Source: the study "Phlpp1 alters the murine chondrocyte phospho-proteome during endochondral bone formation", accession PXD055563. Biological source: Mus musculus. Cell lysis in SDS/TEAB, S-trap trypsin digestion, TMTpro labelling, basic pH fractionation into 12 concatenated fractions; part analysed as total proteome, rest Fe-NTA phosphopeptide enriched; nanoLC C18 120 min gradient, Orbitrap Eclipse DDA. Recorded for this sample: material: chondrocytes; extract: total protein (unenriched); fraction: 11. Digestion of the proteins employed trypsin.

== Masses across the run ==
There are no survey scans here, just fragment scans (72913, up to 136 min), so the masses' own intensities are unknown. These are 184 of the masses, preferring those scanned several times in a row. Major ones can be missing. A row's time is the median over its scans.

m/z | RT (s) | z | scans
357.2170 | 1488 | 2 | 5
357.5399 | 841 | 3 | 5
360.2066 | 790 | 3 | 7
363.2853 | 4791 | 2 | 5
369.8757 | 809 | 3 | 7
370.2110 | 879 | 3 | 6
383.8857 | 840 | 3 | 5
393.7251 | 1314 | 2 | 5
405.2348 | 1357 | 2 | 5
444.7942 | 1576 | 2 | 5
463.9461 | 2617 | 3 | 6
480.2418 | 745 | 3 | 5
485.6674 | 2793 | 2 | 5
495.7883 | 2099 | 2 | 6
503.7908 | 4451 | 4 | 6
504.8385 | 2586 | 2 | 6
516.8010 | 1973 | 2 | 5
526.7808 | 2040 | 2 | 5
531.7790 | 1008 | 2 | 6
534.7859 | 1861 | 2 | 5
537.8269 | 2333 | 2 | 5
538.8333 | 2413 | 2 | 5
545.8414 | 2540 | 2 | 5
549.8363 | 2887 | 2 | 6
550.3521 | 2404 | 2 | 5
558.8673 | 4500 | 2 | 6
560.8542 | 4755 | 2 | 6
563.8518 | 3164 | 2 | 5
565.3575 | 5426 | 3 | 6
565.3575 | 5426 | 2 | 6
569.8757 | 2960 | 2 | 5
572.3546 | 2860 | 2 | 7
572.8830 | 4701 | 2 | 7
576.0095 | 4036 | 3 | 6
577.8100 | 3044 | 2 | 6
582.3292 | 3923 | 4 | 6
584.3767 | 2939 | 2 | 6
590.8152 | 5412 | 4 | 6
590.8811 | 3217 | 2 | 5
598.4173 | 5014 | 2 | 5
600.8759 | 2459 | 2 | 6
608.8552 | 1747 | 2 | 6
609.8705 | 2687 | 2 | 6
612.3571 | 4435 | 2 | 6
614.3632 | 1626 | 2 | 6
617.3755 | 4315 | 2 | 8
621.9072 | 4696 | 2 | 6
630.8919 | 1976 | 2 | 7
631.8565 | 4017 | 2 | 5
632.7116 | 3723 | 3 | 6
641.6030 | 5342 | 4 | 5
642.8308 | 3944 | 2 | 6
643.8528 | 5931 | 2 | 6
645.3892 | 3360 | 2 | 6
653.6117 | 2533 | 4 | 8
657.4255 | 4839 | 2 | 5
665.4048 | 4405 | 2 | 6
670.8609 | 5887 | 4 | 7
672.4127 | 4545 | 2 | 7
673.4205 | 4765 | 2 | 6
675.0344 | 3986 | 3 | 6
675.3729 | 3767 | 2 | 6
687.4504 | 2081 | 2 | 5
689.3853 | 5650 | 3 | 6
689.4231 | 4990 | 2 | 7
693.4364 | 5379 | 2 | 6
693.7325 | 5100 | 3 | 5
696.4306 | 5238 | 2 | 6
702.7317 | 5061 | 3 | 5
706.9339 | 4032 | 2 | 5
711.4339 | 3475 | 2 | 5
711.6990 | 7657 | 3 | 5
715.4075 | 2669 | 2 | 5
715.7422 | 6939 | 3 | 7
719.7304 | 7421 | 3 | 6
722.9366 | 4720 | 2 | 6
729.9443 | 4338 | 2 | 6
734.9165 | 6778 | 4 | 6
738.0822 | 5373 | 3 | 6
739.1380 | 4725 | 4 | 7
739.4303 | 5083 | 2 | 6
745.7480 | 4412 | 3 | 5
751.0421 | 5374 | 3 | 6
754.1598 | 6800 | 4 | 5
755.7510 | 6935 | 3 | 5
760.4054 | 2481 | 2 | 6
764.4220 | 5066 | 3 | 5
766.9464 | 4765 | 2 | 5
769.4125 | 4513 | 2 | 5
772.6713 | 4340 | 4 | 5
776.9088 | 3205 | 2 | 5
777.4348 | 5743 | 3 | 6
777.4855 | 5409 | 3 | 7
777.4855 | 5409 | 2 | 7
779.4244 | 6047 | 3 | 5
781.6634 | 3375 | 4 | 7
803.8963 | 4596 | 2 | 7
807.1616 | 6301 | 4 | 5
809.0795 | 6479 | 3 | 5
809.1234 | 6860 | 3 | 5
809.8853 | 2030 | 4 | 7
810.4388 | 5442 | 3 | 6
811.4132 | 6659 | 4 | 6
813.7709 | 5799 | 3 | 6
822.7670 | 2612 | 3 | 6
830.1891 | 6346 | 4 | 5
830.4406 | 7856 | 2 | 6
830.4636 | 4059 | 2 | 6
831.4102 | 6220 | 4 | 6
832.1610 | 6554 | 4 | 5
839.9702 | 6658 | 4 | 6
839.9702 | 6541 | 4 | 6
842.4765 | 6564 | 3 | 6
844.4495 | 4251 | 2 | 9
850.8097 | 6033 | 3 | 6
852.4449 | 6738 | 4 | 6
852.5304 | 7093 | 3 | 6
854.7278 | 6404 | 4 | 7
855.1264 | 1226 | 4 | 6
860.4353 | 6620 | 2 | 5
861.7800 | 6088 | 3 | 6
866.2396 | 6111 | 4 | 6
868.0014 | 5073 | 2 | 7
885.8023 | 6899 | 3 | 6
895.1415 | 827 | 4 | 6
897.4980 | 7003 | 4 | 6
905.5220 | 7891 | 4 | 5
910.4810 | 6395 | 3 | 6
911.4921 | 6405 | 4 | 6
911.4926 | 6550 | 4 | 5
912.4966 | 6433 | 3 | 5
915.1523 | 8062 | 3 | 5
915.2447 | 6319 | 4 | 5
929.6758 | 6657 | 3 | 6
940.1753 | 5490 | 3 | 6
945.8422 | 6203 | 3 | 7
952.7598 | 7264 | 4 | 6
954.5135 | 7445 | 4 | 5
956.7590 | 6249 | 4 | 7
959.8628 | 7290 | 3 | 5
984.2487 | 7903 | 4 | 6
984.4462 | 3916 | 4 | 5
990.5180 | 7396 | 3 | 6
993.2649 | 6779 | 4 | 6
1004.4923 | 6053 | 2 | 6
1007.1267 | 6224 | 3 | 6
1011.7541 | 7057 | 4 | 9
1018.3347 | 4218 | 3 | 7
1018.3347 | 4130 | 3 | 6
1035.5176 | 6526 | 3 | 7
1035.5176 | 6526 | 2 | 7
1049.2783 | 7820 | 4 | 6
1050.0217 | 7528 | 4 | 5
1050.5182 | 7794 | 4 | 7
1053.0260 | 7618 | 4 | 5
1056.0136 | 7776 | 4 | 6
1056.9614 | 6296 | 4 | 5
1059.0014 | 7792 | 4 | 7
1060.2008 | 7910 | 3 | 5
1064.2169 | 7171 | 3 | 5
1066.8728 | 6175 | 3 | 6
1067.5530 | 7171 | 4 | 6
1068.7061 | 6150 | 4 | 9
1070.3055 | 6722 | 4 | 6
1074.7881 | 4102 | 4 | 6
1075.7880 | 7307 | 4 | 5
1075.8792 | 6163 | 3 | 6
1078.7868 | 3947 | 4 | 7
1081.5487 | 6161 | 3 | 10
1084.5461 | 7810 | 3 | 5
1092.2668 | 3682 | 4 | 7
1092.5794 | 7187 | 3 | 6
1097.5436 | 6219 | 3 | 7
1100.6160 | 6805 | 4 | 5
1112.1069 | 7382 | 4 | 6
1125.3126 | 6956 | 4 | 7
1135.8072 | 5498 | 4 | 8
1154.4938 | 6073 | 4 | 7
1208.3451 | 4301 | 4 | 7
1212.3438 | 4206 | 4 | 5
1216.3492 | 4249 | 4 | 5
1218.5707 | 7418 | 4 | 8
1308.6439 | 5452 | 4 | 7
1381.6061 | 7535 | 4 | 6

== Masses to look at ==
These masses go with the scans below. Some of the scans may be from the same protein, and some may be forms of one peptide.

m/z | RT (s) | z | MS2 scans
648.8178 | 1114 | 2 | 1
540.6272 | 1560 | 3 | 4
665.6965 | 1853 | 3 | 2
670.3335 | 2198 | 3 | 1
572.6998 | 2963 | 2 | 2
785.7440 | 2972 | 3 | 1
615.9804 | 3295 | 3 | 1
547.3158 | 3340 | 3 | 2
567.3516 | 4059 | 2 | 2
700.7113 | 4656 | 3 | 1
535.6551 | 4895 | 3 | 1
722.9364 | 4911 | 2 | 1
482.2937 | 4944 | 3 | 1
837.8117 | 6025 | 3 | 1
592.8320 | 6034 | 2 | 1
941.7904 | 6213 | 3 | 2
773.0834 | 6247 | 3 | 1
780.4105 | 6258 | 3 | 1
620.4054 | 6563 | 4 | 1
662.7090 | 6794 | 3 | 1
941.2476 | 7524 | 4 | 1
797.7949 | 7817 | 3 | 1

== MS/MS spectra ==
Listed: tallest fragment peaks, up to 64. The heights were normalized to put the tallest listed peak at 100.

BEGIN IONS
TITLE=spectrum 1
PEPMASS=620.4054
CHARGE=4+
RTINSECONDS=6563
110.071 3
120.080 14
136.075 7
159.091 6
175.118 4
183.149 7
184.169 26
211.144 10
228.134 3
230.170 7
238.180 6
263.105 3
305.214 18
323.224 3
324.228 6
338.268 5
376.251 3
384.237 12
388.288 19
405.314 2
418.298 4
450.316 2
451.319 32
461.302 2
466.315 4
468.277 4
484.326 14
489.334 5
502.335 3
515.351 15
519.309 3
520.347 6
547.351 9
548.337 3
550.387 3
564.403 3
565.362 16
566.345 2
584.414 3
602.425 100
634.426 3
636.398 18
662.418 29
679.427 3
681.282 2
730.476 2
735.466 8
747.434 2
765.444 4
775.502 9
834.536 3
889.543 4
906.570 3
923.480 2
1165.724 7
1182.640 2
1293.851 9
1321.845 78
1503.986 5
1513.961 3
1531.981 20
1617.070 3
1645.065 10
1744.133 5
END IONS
Best match: [+304.2071]-PLFINK[+304.2071]PLIVVANK[+304.2071]
Confidence in the match: very strong
Protein: GTP-binding protein 4 (Gtpbp4, Q99ME9)
Marked peaks: 120.080 [Imm-F] | 183.149 [int PL-CO] | 211.144 [int PL] | 228.134 [int IN] | 305.214 [cleaved tag] | 324.228 [int PLI] | 451.319 [y1] | 515.351 [b2] | 547.351 [y2-H2O] | 548.337 [y2-NH3] | 565.362 [y2] | 634.426 [a3] | 636.398 [y3] | 662.418 [b3] | 735.466 [y4] | 775.502 [b4] | 834.536 [y5] | 889.543 [b5] | 1293.851 [a6] | 1321.845 [b6] | 1503.986 [a8] | 1513.961 [b8-H2O] | 1531.981 [b8] | 1617.070 [a9] | 1645.065 [b9] | 1744.133 [b10]

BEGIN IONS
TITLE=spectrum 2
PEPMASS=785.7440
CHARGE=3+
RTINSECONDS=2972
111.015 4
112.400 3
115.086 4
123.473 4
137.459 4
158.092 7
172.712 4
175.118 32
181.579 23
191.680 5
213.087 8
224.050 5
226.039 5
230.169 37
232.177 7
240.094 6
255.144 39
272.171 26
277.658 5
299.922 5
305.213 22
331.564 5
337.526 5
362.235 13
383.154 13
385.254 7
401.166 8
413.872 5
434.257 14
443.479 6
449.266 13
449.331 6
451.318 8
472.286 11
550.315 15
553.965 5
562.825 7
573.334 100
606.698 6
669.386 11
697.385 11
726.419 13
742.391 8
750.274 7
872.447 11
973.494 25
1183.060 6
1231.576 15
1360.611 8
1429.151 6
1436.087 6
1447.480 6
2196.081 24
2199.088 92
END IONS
Best match: [+304.2071]-EK[+304.2071]EEEETSPDTSIPR
Confidence in the match: very strong
Protein: Rho guanine nucleotide exchange factor 5 (Arhgef5, E9Q7D5)
Marked peaks: 158.092 [y1-NH3] | 175.118 [y1] | 213.087 [int PD] | 255.144 [y2-NH3] | 272.171 [y2] | 305.213 [cleaved tag] | 385.254 [y3] | 401.166 [int TSPD] | 434.257 [b1] | 472.286 [y4] | 562.825 [b4++] | 573.334 [y5] | 742.391 [b7++] | 872.447 [y8] | 973.494 [y9] | 1231.576 [y11] | 1360.611 [y12]

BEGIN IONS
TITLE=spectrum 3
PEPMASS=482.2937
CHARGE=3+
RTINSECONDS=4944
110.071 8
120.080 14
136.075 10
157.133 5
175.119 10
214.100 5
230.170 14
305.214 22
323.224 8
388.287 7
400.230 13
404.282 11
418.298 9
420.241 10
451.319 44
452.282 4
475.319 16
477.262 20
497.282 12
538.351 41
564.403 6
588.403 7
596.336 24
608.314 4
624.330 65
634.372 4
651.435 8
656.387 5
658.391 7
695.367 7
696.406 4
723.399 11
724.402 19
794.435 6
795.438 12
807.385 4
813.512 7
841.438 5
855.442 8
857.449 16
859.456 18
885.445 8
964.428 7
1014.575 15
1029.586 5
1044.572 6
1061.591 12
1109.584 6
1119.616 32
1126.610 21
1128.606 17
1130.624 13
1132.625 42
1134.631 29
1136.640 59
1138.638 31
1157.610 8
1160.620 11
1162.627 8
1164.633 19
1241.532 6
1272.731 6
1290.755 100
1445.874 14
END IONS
Best match: [+304.2071]-DGFVALSK[+304.2071]
Confidence in the match: very strong
Protein: ATP-dependent RNA helicase DDX1 (Ddx1, Q91VR5)
Marked peaks: 120.080 [Imm-F] | 305.214 [cleaved tag] | 420.241 [b1] | 451.319 [y1] | 477.262 [b2] | 538.351 [y2] | 596.336 [a3] | 624.330 [b3] | 651.435 [y3] | 723.399 [b4] | 794.435 [b5]

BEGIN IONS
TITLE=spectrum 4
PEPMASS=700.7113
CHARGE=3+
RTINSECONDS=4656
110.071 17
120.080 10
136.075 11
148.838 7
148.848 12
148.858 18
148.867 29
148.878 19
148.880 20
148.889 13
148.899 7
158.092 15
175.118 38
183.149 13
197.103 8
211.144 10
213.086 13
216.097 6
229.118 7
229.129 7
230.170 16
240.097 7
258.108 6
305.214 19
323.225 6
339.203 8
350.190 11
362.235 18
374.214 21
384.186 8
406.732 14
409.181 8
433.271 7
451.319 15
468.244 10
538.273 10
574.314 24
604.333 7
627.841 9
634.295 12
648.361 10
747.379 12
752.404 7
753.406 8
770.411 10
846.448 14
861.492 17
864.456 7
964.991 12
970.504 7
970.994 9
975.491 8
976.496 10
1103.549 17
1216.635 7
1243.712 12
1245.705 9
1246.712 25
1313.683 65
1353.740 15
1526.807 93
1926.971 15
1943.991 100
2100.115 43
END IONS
Best match: [+304.2071]-GPDGRPLQEVIMEQAR
Confidence in the match: very strong
Protein: Complex I intermediate-associated protein 30, mitochondrial (Ndufaf1, Q9CWX2)
Marked peaks: 158.092 [y1-NH3] | 175.118 [y1] | 229.129 [y2-NH3] | 305.214 [cleaved tag] | 339.203 [int PLQ] | 362.235 [b1] | 374.214 [y3] | 468.244 [int PLQE] | 574.314 [b3] | 627.841 [b9++] | 634.295 [y5] | 747.379 [y6] | 770.411 [b5-NH3] | 846.448 [y7] | 975.491 [y8] | 1103.549 [y9] | 1216.635 [y10] | 1313.683 [y11] | 1353.740 [b10] | 1526.807 [y13] | 2100.115 [prec]

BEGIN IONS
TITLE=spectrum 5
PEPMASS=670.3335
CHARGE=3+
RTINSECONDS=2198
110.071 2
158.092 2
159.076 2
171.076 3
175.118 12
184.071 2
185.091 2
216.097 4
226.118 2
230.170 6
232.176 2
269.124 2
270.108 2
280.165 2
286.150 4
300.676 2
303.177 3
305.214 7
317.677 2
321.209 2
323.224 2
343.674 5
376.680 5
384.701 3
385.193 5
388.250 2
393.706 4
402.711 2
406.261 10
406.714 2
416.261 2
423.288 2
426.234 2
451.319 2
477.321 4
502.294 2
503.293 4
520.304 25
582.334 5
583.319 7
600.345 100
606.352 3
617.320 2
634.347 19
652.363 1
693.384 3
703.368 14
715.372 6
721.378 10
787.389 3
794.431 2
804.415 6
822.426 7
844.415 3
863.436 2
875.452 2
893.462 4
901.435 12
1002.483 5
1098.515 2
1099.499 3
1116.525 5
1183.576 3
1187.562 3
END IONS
Best match: [+304.2071]-TNNSTANTGEDPSLQR
Confidence in the match: very strong
Protein: BAR/IMD domain-containing adapter protein 2-like 1 (Baiap2l1, Q9DBJ3)
Marked peaks: 158.092 [y1-NH3] | 159.076 [int TG] | 175.118 [y1] | 185.091 [int PS] | 216.097 [int NT] | 286.150 [y2-NH3] | 300.676 [y5++] | 303.177 [y2] | 305.214 [cleaved tag] | 406.261 [b1] | 416.261 [y3] | 426.234 [int PSLQ] | 502.294 [b2-H2O] | 503.293 [y4] | 520.304 [b2] | 582.334 [y5-H2O] | 583.319 [y5-NH3] | 600.345 [y5] | 606.352 [a3] | 617.320 [b3-NH3] | 634.347 [b3] | 693.384 [a4] | 703.368 [b4-H2O] | 715.372 [y6] | 721.378 [b4] | 794.431 [a5] | 804.415 [b5-H2O] | 822.426 [b5] | 844.415 [y7] | 875.452 [b6-H2O] | 893.462 [b6] | 901.435 [y8] | 1002.483 [y9] | 1098.515 [y10-H2O] | 1099.499 [y10-NH3] | 1116.525 [y10] | 1187.562 [y11]

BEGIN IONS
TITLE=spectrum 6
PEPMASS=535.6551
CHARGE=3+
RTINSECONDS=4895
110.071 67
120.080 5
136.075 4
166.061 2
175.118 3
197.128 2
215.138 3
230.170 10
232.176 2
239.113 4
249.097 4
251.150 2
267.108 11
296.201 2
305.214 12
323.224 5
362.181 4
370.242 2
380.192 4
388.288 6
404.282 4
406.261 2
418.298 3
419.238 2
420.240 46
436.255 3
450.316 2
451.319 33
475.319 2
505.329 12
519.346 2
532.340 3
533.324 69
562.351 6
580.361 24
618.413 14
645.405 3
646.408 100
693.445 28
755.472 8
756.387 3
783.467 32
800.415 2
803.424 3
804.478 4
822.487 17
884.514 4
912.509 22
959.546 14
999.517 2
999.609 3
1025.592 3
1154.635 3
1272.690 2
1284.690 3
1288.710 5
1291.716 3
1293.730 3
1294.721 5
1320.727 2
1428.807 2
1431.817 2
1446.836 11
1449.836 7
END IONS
Best match: [+304.2071]-DIIHELEK[+304.2071]
Confidence in the match: very strong
Protein: BAR/IMD domain-containing adapter protein 2-like 1 (Baiap2l1, Q9DBJ3)
Marked peaks: 110.071 [Imm-H] | 239.113 [int HE-CO] | 249.097 [int HE-H2O] | 251.150 [int IH] | 267.108 [int HE] | 305.214 [cleaved tag] | 362.181 [int IHE-H2O] | 380.192 [int IHE] | 420.240 [b1] | 451.319 [y1] | 505.329 [a2] | 533.324 [b2] | 562.351 [y2-H2O] | 580.361 [y2] | 618.413 [a3] | 646.408 [b3] | 693.445 [y3] | 755.472 [a4] | 783.467 [b4] | 804.478 [y4-H2O] | 822.487 [y4] | 884.514 [a5] | 912.509 [b5] | 959.546 [y5] | 1025.592 [b6] | 1154.635 [b7]

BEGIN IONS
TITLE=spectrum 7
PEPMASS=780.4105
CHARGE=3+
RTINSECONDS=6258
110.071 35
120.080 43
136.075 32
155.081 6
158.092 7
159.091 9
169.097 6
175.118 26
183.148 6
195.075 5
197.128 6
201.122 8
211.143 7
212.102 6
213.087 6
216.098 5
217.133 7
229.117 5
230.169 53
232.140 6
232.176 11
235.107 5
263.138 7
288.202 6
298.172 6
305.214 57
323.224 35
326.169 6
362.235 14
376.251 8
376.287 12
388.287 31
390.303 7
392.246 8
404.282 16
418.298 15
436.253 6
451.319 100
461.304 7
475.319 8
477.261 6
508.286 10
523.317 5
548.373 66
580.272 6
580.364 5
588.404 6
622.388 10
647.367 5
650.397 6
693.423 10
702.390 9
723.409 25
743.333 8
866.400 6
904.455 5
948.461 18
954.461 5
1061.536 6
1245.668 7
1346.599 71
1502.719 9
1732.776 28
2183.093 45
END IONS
Best match: [+304.2071]-VGWSTMQASLDLGTDK[+304.2071] with a sodium ion in place of a proton (+21.982 Da) (unlocalised)
Confidence in the match: very weak
Protein: ATP-dependent RNA helicase DDX1 (Ddx1, Q91VR5), if the peptide is right
Marked peaks: 159.091 [Imm-W] | 305.214 [cleaved tag] | 376.287 [a1] | 404.282 [b1] | 451.319 [y1] | 461.304 [b2] | 1245.668 [y9] | 1502.719 [b11]

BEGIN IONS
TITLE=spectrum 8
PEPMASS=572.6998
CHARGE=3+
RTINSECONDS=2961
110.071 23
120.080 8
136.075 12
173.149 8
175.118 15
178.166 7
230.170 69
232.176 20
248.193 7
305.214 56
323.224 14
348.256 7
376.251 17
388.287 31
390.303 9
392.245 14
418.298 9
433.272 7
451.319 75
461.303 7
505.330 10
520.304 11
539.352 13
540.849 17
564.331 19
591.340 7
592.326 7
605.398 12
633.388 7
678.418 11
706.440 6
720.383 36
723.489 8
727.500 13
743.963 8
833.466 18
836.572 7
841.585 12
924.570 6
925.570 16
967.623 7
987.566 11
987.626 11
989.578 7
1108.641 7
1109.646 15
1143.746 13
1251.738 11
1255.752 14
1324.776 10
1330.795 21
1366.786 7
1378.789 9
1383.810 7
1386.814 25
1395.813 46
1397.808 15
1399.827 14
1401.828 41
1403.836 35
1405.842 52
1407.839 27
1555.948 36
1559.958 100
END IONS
Best match: [+304.2071]-SQAELK[+304.2071]K[+304.2071]
Confidence in the match: strong
Protein: BAR/IMD domain-containing adapter protein 2-like 1 (Baiap2l1, Q9DBJ3)
Marked peaks: 305.214 [cleaved tag] | 392.245 [b1] | 451.319 [y1] | 520.304 [b2] | 591.340 [b3] | 633.388 [b6++] | 720.383 [b4] | 833.466 [b5]

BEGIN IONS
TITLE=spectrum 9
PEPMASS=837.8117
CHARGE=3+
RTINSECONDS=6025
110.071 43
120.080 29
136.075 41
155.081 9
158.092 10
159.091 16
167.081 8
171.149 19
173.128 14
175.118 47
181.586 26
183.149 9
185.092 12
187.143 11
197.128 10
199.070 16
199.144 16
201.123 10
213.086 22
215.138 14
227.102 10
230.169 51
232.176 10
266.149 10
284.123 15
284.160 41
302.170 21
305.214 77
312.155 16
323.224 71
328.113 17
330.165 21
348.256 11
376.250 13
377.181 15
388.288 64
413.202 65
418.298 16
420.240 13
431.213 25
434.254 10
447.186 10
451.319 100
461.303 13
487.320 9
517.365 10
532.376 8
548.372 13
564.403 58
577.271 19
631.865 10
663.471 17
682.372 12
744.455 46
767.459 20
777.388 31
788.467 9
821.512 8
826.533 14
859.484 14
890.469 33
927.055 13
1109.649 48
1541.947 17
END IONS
Best match: [+42.0106]-SSITIDPDVK[+304.2071]PGEYVIK[+304.2071]
Confidence in the match: very strong
Protein: FRY like transcription coactivator (Fryl, F8VQ05)
Marked peaks: 136.075 [Imm-Y] | 199.070 [b2-H2O] | 284.123 [int PGE] | 302.170 [a3] | 305.214 [cleaved tag] | 312.155 [b3-H2O] | 328.113 [int DPD] | 330.165 [b3] | 413.202 [b4-H2O] | 431.213 [b4] | 447.186 [int PGEY] | 451.319 [y1] | 564.403 [y2] | 663.471 [y3] | 744.455 [int PDVK[+304.2071]] | 826.533 [y4] | 927.055 [y11++] | 1109.649 [y7] | 1541.947 [y8]

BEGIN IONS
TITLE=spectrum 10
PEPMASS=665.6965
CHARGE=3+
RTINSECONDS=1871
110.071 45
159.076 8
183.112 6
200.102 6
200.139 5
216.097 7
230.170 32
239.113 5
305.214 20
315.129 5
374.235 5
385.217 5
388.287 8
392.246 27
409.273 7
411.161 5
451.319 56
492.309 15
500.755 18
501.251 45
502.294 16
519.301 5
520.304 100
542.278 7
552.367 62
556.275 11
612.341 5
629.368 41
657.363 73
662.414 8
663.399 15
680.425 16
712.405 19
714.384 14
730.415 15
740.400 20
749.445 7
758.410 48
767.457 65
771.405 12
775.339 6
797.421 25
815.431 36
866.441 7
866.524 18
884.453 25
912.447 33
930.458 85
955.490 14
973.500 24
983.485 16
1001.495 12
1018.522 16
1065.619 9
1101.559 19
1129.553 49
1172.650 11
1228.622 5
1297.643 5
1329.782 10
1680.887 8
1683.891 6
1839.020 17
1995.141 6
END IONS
Best match: [+304.2071]-SQHTGN[+0.9840]AQVSQTK[+304.2071]
Confidence in the match: very strong
Protein: ATP-dependent RNA helicase DDX1 (Ddx1, Q91VR5)
Marked peaks: 110.071 [Imm-H] | 159.076 [int TG] | 200.102 [int AQ] | 216.097 [int SQ] | 239.113 [int HT] | 305.214 [cleaved tag] | 315.129 [int N[+0.9840]AQ] | 392.246 [b1] | 411.161 [int HTGN[+0.9840]] | 451.319 [y1] | 492.309 [a2] | 501.251 [b7++] | 502.294 [b2-H2O] | 520.304 [b2] | 552.367 [y2] | 556.275 [b8-H2O++] | 629.368 [a3] | 657.363 [b3] | 662.414 [y3-H2O] | 663.399 [y3-NH3] | 680.425 [y3] | 730.415 [a4] | 740.400 [b4-H2O] | 749.445 [y4-H2O] | 758.410 [b4] | 767.457 [y4] | 797.421 [b5-H2O] | 815.431 [b5] | 866.524 [y5] | 912.447 [b6-H2O] | 930.458 [b6] | 973.500 [a7] | 983.485 [b7-H2O] | 1001.495 [b7] | 1065.619 [y7] | 1101.559 [a8] | 1129.553 [b8] | 1228.622 [b9] | 1297.643 [b10-H2O]

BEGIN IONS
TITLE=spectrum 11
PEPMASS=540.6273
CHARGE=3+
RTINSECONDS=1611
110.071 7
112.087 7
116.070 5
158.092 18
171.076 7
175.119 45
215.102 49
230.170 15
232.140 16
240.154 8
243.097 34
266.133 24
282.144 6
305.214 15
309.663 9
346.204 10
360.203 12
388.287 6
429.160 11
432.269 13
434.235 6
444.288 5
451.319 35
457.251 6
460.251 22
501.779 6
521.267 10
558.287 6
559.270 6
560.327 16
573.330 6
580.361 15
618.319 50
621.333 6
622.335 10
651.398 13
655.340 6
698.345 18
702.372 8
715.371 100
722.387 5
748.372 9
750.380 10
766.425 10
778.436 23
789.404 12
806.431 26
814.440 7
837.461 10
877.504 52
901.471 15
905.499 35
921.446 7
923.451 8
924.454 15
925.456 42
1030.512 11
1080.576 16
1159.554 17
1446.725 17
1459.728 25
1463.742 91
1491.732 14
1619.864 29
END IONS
Best match: [+304.2071]-REESVPPSSTAR
Confidence in the match: very strong
Protein: GTP-binding protein 4 (Gtpbp4, Q99ME9)
Marked peaks: 112.087 [Imm-R-NH3] | 158.092 [y1-NH3] | 175.119 [y1] | 282.144 [int PPS] | 305.214 [cleaved tag] | 309.663 [y6++] | 360.203 [b3++] | 434.235 [y4] | 501.779 [b6++] | 521.267 [y5] | 573.330 [b2-NH3] | 618.319 [y6] | 698.345 [y7-NH3] | 702.372 [b3-NH3] | 715.371 [y7] | 778.436 [a4] | 789.404 [b4-NH3] | 806.431 [b4] | 814.440 [y8] | 877.504 [a5] | 901.471 [y9] | 905.499 [b5] | 1030.512 [y10] | 1159.554 [y11] | 1619.864 [prec]

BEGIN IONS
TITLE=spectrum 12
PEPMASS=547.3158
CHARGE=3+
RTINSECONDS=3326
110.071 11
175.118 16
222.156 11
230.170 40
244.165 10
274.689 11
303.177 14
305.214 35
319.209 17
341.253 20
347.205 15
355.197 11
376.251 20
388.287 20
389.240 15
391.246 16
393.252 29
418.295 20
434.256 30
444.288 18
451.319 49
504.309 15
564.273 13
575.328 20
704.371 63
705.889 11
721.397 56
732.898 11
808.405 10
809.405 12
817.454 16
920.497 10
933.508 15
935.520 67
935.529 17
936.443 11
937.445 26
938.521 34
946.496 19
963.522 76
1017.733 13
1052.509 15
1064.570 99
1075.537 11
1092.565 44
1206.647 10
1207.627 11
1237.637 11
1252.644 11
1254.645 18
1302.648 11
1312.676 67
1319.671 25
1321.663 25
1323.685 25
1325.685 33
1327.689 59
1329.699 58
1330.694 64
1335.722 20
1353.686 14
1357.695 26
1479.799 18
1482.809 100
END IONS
Best match: [+304.2071]-RMEIEEPK[+304.2071]
Confidence in the match: very strong
Protein: GTP-binding protein 4 (Gtpbp4, Q99ME9)
Marked peaks: 274.689 [y2++] | 305.214 [cleaved tag] | 451.319 [y1] | 575.328 [b2-NH3] | 704.371 [b3-NH3] | 721.397 [b3] | 817.454 [b4-NH3] | 935.529 [a5] | 946.496 [b5-NH3] | 963.522 [b5] | 1064.570 [a6] | 1075.537 [b6-NH3] | 1092.565 [b6]

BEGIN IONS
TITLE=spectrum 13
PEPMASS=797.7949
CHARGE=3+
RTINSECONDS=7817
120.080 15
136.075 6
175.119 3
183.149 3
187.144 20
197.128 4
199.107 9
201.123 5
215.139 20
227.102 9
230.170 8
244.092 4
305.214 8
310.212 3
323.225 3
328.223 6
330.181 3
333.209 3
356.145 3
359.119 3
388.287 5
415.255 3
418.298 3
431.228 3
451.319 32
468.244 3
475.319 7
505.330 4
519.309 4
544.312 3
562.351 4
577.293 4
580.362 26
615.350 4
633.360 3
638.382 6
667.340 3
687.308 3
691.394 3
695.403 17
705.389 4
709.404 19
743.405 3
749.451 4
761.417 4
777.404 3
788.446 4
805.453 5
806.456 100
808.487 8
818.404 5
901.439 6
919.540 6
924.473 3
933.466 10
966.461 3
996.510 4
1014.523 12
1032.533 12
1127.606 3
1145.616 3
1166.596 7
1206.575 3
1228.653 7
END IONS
Best match: TLLSFAQGDVLTLLIPEEK[+304.2071]
Confidence in the match: very strong
Protein: BAR/IMD domain-containing adapter protein 2-like 1 (Baiap2l1, Q9DBJ3)
Marked peaks: 120.080 [Imm-F] | 187.144 [a2] | 197.128 [b2-H2O] | 199.107 [int PE-CO] | 201.123 [int LS] | 215.139 [b2] | 227.102 [int PE] | 305.214 [cleaved tag] | 310.212 [b3-H2O] | 328.223 [b3] | 356.145 [int PEE] | 415.255 [b4] | 451.319 [y1] | 544.312 [b5-H2O] | 562.351 [y2-H2O] | 580.362 [y2] | 615.350 [b6-H2O] | 633.360 [b6] | 691.394 [y3-H2O] | 709.404 [y3] | 743.405 [b7-H2O] | 761.417 [b7] | 788.446 [y4-H2O] | 806.456 [y4] | 919.540 [y5] | 933.466 [b9] | 1014.523 [b10-H2O] | 1032.533 [b10] | 1127.606 [b11-H2O] | 1145.616 [b11] | 1228.653 [b12-H2O]

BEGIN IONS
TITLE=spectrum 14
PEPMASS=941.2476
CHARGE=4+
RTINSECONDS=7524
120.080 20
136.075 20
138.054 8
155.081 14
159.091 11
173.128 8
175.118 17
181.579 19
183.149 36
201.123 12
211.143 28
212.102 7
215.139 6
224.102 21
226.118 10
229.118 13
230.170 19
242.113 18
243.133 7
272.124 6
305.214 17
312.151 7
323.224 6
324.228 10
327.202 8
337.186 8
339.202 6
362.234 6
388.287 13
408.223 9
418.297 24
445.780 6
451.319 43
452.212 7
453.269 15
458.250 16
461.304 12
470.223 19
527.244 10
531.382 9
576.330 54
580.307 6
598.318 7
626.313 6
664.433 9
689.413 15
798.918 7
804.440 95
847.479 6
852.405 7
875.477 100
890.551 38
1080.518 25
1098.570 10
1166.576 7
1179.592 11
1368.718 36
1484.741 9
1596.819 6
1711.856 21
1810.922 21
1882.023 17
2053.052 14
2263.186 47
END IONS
Best match: [+304.2071]-GVDLDAPGSINGVPLLEVDLDSFEDK[+304.2071]PWR
Confidence in the match: strong
Protein: Pre-mRNA 3'-end-processing factor FIP1 (Fip1l1, Q9D824)
Marked peaks: 120.080 [Imm-F] | 155.081 [int PG] | 159.091 [Imm-W] | 173.128 [int SI-CO] | 175.118 [y1] | 183.149 [int PL-CO] | 201.123 [int SI] | 211.143 [int PL] | 215.139 [int LE-CO] | 224.102 [int PGS-H2O] | 226.118 [int APG] | 229.118 [int DL] | 242.113 [int PGS] | 243.133 [int LE] | 305.214 [cleaved tag] | 324.228 [int PLL] | 362.234 [b1] | 445.780 [y4++] | 453.269 [int PLLE] | 458.250 [y3] | 461.304 [b2] | 576.330 [b3] | 689.413 [b4] | 798.918 [y10++] | 804.440 [b5] | 847.479 [a6] | 875.477 [b6] | 890.551 [y4] | 1098.570 [b9-H2O] | 1368.718 [y8] | 1596.819 [y10] | 1711.856 [y11] | 1810.922 [y12] | 2053.052 [y14] | 2263.186 [y16]

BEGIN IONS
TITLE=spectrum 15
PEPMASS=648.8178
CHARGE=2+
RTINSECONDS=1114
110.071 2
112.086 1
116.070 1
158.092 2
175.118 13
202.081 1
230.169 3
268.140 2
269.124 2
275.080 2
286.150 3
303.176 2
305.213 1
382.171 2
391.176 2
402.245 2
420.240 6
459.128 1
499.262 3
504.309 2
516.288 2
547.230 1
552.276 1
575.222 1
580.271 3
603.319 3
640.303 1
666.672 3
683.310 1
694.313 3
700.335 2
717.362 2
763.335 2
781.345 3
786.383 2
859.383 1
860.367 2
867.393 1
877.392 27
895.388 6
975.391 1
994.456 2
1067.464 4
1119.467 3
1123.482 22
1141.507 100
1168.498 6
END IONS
Best match: [+304.2071]-DC[+57.0215]NSNVQR
Confidence in the match: very strong
Protein: Rho guanine nucleotide exchange factor 5 (Arhgef5, E9Q7D5)
Marked peaks: 112.086 [Imm-R-NH3] | 158.092 [y1-NH3] | 175.118 [y1] | 286.150 [y2-NH3] | 303.176 [y2] | 305.213 [cleaved tag] | 402.245 [y3] | 420.240 [b1] | 499.262 [y4-NH3] | 516.288 [y4] | 552.276 [a2] | 580.271 [b2] | 603.319 [y5] | 640.303 [prec-NH3++] | 694.313 [b3] | 700.335 [y6-NH3] | 717.362 [y6] | 763.335 [b4-H2O] | 781.345 [b4] | 859.383 [y7-H2O] | 860.367 [y7-NH3] | 867.393 [a5] | 877.392 [y7] | 895.388 [b5] | 994.456 [b6]

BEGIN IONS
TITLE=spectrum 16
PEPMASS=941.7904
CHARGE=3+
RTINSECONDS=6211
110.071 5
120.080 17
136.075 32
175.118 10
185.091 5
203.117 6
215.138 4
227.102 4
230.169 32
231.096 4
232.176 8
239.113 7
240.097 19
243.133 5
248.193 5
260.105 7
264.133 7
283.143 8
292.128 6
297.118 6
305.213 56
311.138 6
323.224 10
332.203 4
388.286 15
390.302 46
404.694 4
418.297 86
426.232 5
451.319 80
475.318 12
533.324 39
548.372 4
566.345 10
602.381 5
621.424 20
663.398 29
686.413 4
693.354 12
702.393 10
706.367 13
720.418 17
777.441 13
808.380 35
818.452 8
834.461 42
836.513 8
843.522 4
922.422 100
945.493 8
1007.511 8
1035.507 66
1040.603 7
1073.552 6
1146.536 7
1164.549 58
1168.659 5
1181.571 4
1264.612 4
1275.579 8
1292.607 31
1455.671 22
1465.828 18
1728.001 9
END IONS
Best match: [+304.2071]-IDC[+57.0215]DNLEQYFMQQGGGPDK[+304.2071]
Confidence in the match: very strong
Protein: ATP-dependent RNA helicase DDX1 (Ddx1, Q91VR5)
Marked peaks: 120.080 [Imm-F] | 136.075 [Imm-Y] | 215.138 [int LE-CO] | 243.133 [int LE] | 260.105 [int MQ] | 264.133 [int QY-CO] | 283.143 [int YF-CO] | 292.128 [int QY] | 305.213 [cleaved tag] | 311.138 [int YF] | 332.203 [y3++] | 390.302 [a1] | 418.297 [b1] | 451.319 [y1] | 533.324 [b2] | 566.345 [y2] | 663.398 [y3] | 693.354 [b3] | 720.418 [y4] | 777.441 [y5] | 808.380 [b4] | 834.461 [y6] | 922.422 [b5] | 945.493 [y7-NH3] | 1007.511 [a6] | 1035.507 [b6] | 1073.552 [y8-NH3] | 1146.536 [b7-H2O] | 1164.549 [b7] | 1264.612 [a8] | 1275.579 [b8-NH3] | 1292.607 [b8] | 1455.671 [b9]

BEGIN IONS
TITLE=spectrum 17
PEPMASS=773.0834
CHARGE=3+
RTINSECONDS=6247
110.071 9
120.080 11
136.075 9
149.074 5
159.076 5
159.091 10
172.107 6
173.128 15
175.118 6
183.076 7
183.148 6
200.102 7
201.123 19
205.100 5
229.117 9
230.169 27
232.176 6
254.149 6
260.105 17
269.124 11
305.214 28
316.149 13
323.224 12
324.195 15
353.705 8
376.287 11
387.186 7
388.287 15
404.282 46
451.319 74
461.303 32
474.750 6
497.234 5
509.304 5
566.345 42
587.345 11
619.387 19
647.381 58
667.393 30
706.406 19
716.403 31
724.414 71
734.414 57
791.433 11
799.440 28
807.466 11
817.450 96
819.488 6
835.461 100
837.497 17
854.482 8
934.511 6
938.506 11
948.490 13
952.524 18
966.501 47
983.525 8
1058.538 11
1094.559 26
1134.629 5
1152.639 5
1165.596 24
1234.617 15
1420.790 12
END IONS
Best match: [+304.2071]-VGWSTMQASLDLGTDK[+304.2071]
Confidence in the match: very strong
Protein: ATP-dependent RNA helicase DDX1 (Ddx1, Q91VR5)
Marked peaks: 159.076 [int AS] | 159.091 [Imm-W] | 172.107 [int QA-CO] | 173.128 [int SL-CO] | 200.102 [int QA] | 201.123 [int SL] | 229.117 [int LD] | 260.105 [int MQ] | 305.214 [cleaved tag] | 316.149 [int SLD] | 353.705 [y4-H2O++] | 376.287 [a1] | 387.186 [int ASLD] | 404.282 [b1] | 451.319 [y1] | 461.303 [b2] | 566.345 [y2] | 619.387 [a3] | 647.381 [b3] | 667.393 [y3] | 706.406 [y4-H2O] | 716.403 [b4-H2O] | 724.414 [y4] | 734.414 [b4] | 807.466 [a5] | 817.450 [b5-H2O] | 819.488 [y5-H2O] | 835.461 [b5] | 837.497 [y5] | 934.511 [y6-H2O] | 938.506 [a6] | 948.490 [b6-H2O] | 952.524 [y6] | 966.501 [b6] | 1094.559 [b7] | 1134.629 [y8-H2O] | 1152.639 [y8] | 1165.596 [b8] | 1234.617 [b9-H2O]

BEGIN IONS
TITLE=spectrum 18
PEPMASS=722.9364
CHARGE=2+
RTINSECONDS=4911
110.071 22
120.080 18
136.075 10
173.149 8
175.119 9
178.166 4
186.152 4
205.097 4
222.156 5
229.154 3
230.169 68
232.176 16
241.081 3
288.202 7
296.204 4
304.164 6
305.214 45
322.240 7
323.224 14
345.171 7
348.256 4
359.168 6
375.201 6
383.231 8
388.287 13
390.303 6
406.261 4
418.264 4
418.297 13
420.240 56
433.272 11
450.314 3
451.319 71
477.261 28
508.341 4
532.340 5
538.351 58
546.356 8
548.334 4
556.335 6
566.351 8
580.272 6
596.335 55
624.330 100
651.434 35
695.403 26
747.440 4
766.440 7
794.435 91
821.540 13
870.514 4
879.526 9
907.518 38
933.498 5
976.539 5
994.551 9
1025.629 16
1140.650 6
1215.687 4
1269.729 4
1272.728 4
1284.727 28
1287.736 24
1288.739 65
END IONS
The same neutral mass as scan 3, in a different charge state. Recurring here: scan 3's b1, b2, b3, b5, y1, y2 and y3.
Best match: [+304.2071]-DGFVALSK[+304.2071]
Confidence in the match: very strong
Protein: ATP-dependent RNA helicase DDX1 (Ddx1, Q91VR5)
Marked peaks: 120.080 [Imm-F] | 205.097 [int GF] | 304.164 [int GFV] | 305.214 [cleaved tag] | 375.201 [int GFVA] | 420.240 [b1] | 451.319 [y1] | 477.261 [b2] | 538.351 [y2] | 596.335 [a3] | 624.330 [b3] | 651.434 [y3] | 766.440 [a5] | 794.435 [b5] | 821.540 [y5] | 879.526 [a6] | 907.518 [b6] | 976.539 [b7-H2O] | 994.551 [b7] | 1025.629 [y7]

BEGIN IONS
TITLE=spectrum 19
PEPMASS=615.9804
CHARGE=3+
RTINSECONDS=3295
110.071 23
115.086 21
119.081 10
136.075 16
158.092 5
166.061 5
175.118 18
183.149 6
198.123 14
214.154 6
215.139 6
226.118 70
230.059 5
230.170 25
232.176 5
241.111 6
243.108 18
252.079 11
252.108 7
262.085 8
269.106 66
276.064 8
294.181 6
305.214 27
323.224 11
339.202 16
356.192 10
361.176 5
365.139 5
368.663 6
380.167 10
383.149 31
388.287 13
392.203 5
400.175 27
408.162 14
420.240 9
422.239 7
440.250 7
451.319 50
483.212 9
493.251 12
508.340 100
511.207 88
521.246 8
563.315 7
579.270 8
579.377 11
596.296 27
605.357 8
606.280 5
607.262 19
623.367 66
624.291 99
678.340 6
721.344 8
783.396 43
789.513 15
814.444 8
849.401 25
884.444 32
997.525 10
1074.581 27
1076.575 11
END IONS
Best match: MHNQIPQITC[+57.0215]DGK[+304.2071]
Confidence in the match: very strong
Protein: ATP-dependent RNA helicase DDX1 (Ddx1, Q91VR5)
Marked peaks: 110.071 [Imm-H] | 198.123 [int PQ-CO] | 215.139 [int IT] | 226.118 [int PQ] | 241.111 [a2] | 243.108 [int NQ] | 252.108 [int HN] | 262.085 [int TC[+57.0215]] | 269.106 [b2] | 276.064 [int C[+57.0215]D] | 305.214 [cleaved tag] | 339.202 [int QIP] | 356.192 [int NQI] | 361.176 [b6++] | 365.139 [b3-H2O] | 380.167 [int HNQ] | 383.149 [b3] | 392.203 [y4++] | 440.250 [int PQIT] | 451.319 [y1] | 483.212 [a4] | 493.251 [int HNQI] | 508.340 [y2] | 511.207 [b4] | 596.296 [a5] | 605.357 [y3-H2O] | 606.280 [b5-H2O] | 607.262 [b5-NH3] | 623.367 [y3] | 624.291 [b5] | 721.344 [b6] | 783.396 [y4] | 849.401 [b7] | 884.444 [y5] | 997.525 [y6]

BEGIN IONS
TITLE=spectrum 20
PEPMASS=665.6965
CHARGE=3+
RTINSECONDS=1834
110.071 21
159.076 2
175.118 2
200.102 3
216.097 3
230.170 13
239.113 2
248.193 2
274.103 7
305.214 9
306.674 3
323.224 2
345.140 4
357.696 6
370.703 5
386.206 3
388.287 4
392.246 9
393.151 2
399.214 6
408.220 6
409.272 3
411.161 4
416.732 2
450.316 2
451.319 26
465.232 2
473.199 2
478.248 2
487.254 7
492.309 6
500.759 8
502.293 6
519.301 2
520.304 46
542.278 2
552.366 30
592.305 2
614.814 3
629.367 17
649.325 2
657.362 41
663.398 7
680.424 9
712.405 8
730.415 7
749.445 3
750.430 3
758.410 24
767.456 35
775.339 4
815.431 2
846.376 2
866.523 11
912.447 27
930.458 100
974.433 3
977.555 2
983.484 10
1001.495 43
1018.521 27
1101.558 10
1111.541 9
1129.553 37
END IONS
The same precursor as scan 10. The peaks in common include scan 10's b6, b7, b8, y1, y2, y3, y4 and y5.
Best match: [+304.2071]-SQHTGN[+0.9840]AQVSQTK[+304.2071]
Confidence in the match: very strong
Protein: ATP-dependent RNA helicase DDX1 (Ddx1, Q91VR5)
Marked peaks: 110.071 [Imm-H] | 159.076 [int TG] | 200.102 [int AQ] | 216.097 [int SQ] | 239.113 [int HT] | 274.103 [int TGN[+0.9840]] | 305.214 [cleaved tag] | 345.140 [int TGN[+0.9840]A] | 370.703 [b4-H2O++] | 386.206 [int AQVS] | 392.246 [b1] | 399.214 [b5-H2O++] | 408.220 [b5++] | 411.161 [int HTGN[+0.9840]] | 451.319 [y1] | 492.309 [a2] | 502.293 [b2-H2O] | 520.304 [b2] | 552.366 [y2] | 614.814 [b9++] | 629.367 [a3] | 649.325 [b10-H2O++] | 657.362 [b3] | 663.398 [y3-NH3] | 680.424 [y3] | 730.415 [a4] | 749.445 [y4-H2O] | 750.430 [y4-NH3] | 758.410 [b4] | 767.456 [y4] | 815.431 [b5] | 866.523 [y5] | 912.447 [b6-H2O] | 930.458 [b6] | 977.555 [y6-NH3] | 983.484 [b7-H2O] | 1001.495 [b7] | 1101.558 [a8] | 1111.541 [b8-H2O] | 1129.553 [b8]

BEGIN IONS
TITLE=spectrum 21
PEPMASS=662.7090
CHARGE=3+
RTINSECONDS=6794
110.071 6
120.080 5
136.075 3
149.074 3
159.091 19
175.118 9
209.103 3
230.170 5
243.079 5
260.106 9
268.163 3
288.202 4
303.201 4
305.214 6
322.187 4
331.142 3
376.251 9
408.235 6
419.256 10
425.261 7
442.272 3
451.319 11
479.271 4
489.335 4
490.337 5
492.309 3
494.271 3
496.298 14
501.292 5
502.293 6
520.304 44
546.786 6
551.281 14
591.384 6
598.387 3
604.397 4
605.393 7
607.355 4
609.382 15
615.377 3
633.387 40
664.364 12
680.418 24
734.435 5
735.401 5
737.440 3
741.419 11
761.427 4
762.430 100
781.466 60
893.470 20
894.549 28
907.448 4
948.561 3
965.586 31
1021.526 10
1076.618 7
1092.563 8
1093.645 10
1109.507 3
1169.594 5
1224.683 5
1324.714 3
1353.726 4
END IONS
Best match: [+304.2071]-NTIEMQAITALAHLR
Confidence in the match: very strong
Protein: GTP-binding protein 4 (Gtpbp4, Q99ME9)
Marked peaks: 110.071 [Imm-H] | 175.118 [y1] | 209.103 [int AH] | 260.106 [int MQ] | 288.202 [y2] | 305.214 [cleaved tag] | 322.187 [int LAH] | 331.142 [int MQA] | 408.235 [y3-NH3] | 419.256 [b1] | 425.261 [y3] | 479.271 [y4-NH3] | 492.309 [a2] | 496.298 [y4] | 502.293 [b2-H2O] | 520.304 [b2] | 605.393 [a3] | 609.382 [y5] | 615.377 [b3-H2O] | 633.387 [b3] | 680.418 [y6] | 734.435 [a4] | 762.430 [b4] | 781.466 [y7] | 893.470 [b5] | 894.549 [y8] | 948.561 [y9-NH3] | 965.586 [y9] | 1021.526 [b6] | 1076.618 [y10-NH3] | 1092.563 [b7] | 1093.645 [y10] | 1224.683 [y11] | 1353.726 [y12]

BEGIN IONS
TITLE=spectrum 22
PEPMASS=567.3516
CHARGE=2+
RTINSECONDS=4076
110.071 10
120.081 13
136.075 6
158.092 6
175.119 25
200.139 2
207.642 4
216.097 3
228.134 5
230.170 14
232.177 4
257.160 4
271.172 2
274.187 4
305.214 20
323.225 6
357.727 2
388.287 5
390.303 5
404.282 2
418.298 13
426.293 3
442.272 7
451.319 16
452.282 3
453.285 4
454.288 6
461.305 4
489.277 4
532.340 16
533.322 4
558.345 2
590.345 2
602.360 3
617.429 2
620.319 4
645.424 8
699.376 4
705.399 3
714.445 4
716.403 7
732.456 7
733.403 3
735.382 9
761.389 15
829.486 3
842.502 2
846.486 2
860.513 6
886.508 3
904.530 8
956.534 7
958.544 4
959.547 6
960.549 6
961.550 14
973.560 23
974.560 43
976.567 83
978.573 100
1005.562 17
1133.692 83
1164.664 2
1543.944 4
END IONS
Best match: [+304.2071]-LNLSQVR
Confidence in the match: very strong
Protein: ATP-dependent RNA helicase DDX1 (Ddx1, Q91VR5)
Marked peaks: 158.092 [y1-NH3] | 175.119 [y1] | 257.160 [y2-NH3] | 274.187 [y2] | 305.214 [cleaved tag] | 390.303 [a1] | 418.298 [b1] | 489.277 [y4] | 532.340 [b2] | 558.345 [prec-H2O++] | 602.360 [y5] | 617.429 [a3] | 645.424 [b3] | 699.376 [y6-NH3] | 714.445 [b4-H2O] | 716.403 [y6] | 732.456 [b4] | 842.502 [b5-H2O] | 860.513 [b5] | 1133.692 [prec]

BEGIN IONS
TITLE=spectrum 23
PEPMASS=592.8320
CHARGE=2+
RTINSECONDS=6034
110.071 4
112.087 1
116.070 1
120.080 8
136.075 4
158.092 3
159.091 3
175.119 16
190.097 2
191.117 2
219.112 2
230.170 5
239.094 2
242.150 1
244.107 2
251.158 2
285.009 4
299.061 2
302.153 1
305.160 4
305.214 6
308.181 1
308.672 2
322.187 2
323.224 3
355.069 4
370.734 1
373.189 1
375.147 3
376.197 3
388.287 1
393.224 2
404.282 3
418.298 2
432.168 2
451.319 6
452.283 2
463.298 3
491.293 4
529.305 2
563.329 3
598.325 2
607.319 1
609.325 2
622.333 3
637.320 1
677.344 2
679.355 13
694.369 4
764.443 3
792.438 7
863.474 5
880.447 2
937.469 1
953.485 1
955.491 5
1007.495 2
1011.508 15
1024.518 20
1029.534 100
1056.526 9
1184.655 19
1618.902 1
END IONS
Best match: [+304.2071]-WMGIAFR
Confidence in the match: very strong
Protein: Heterogeneous nuclear ribonucleoprotein U-like protein 1 (Hnrnpul1, Q8VDM6)
Marked peaks: 112.087 [Imm-R-NH3] | 120.080 [Imm-F] | 158.092 [y1-NH3] | 159.091 [Imm-W] | 175.119 [y1] | 242.150 [int GIA] | 302.153 [int MGI] | 305.160 [y2-NH3] | 305.214 [cleaved tag] | 322.187 [y2] | 373.189 [int MGIA] | 376.197 [y3-NH3] | 393.224 [y3] | 463.298 [a1] | 491.293 [b1] | 563.329 [y5] | 622.333 [b2] | 677.344 [y6-NH3] | 679.355 [b3] | 694.369 [y6] | 764.443 [a4] | 792.438 [b4] | 863.474 [b5] | 1184.655 [prec]

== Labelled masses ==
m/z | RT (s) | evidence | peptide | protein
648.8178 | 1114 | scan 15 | [+304.2071]-DC[+57.0215]NSNVQR | Arhgef5
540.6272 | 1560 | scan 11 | [+304.2071]-REESVPPSSTAR | Gtpbp4
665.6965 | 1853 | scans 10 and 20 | [+304.2071]-SQHTGN[+0.9840]AQVSQTK[+304.2071] | Ddx1
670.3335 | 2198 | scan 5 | [+304.2071]-TNNSTANTGEDPSLQR | Baiap2l1
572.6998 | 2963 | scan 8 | [+304.2071]-SQAELK[+304.2071]K[+304.2071] | Baiap2l1
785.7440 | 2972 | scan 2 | [+304.2071]-EK[+304.2071]EEEETSPDTSIPR | Arhgef5
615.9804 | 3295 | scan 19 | MHNQIPQITC[+57.0215]DGK[+304.2071] | Ddx1
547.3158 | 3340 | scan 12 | [+304.2071]-RMEIEEPK[+304.2071] | Gtpbp4
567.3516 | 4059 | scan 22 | [+304.2071]-LNLSQVR | Ddx1
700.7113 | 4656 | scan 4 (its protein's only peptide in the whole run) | [+304.2071]-GPDGRPLQEVIMEQAR | Ndufaf1 (rests on one peptide)
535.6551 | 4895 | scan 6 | [+304.2071]-DIIHELEK[+304.2071] | Baiap2l1
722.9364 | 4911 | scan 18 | [+304.2071]-DGFVALSK[+304.2071] | Ddx1
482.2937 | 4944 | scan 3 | [+304.2071]-DGFVALSK[+304.2071] | Ddx1
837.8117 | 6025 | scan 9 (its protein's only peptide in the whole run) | [+42.0106]-SSITIDPDVK[+304.2071]PGEYVIK[+304.2071] | Fryl (rests on one peptide)
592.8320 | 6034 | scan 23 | [+304.2071]-WMGIAFR | Hnrnpul1
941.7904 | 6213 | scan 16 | [+304.2071]-IDC[+57.0215]DNLEQYFMQQGGGPDK[+304.2071] | Ddx1
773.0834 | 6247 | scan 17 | [+304.2071]-VGWSTMQASLDLGTDK[+304.2071] | Ddx1
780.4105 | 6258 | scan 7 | [+304.2071]-VGWSTMQASLDLGTDK[+304.2071] with a sodium ion in place of a proton (+21.982 Da); the site is not settled (only a guess) | Ddx1, if the peptide is right
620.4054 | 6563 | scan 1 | [+304.2071]-PLFINK[+304.2071]PLIVVANK[+304.2071] | Gtpbp4
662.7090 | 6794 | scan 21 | [+304.2071]-NTIEMQAITALAHLR | Gtpbp4
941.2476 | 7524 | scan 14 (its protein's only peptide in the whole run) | [+304.2071]-GVDLDAPGSINGVPLLEVDLDSFEDK[+304.2071]PWR | Fip1l1 (rests on one peptide)
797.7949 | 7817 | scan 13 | TLLSFAQGDVLTLLIPEEK[+304.2071] | Baiap2l1

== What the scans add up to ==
- Scans 1, 11, 12 and 21: 4 peptides of GTP-binding protein 4 (Gtpbp4, Q99ME9). These scans cover residues 234-248, 277-290, 387-394 and 555-566 of its 634 residues.
- Scans 2 and 15: 2 peptides of Rho guanine nucleotide exchange factor 5 (Arhgef5, E9Q7D5). These scans cover residues 162-176 and 1338-1345 of its 1581 residues.
- Scans 3, 10, 16, 17, 18, 19, 20 and 22: 6 peptides of ATP-dependent RNA helicase DDX1 (Ddx1, Q91VR5). These scans cover residues 147-162, 253-260, 269-281, 359-365, 387-399 and 517-535 of its 740 residues. Scan 7 may belong here too.
- Scans 5, 6, 8 and 13: 4 peptides of BAR/IMD domain-containing adapter protein 2-like 1 (Baiap2l1, Q9DBJ3). These scans cover residues 99-106, 136-142, 314-329 and 358-376 of its 514 residues.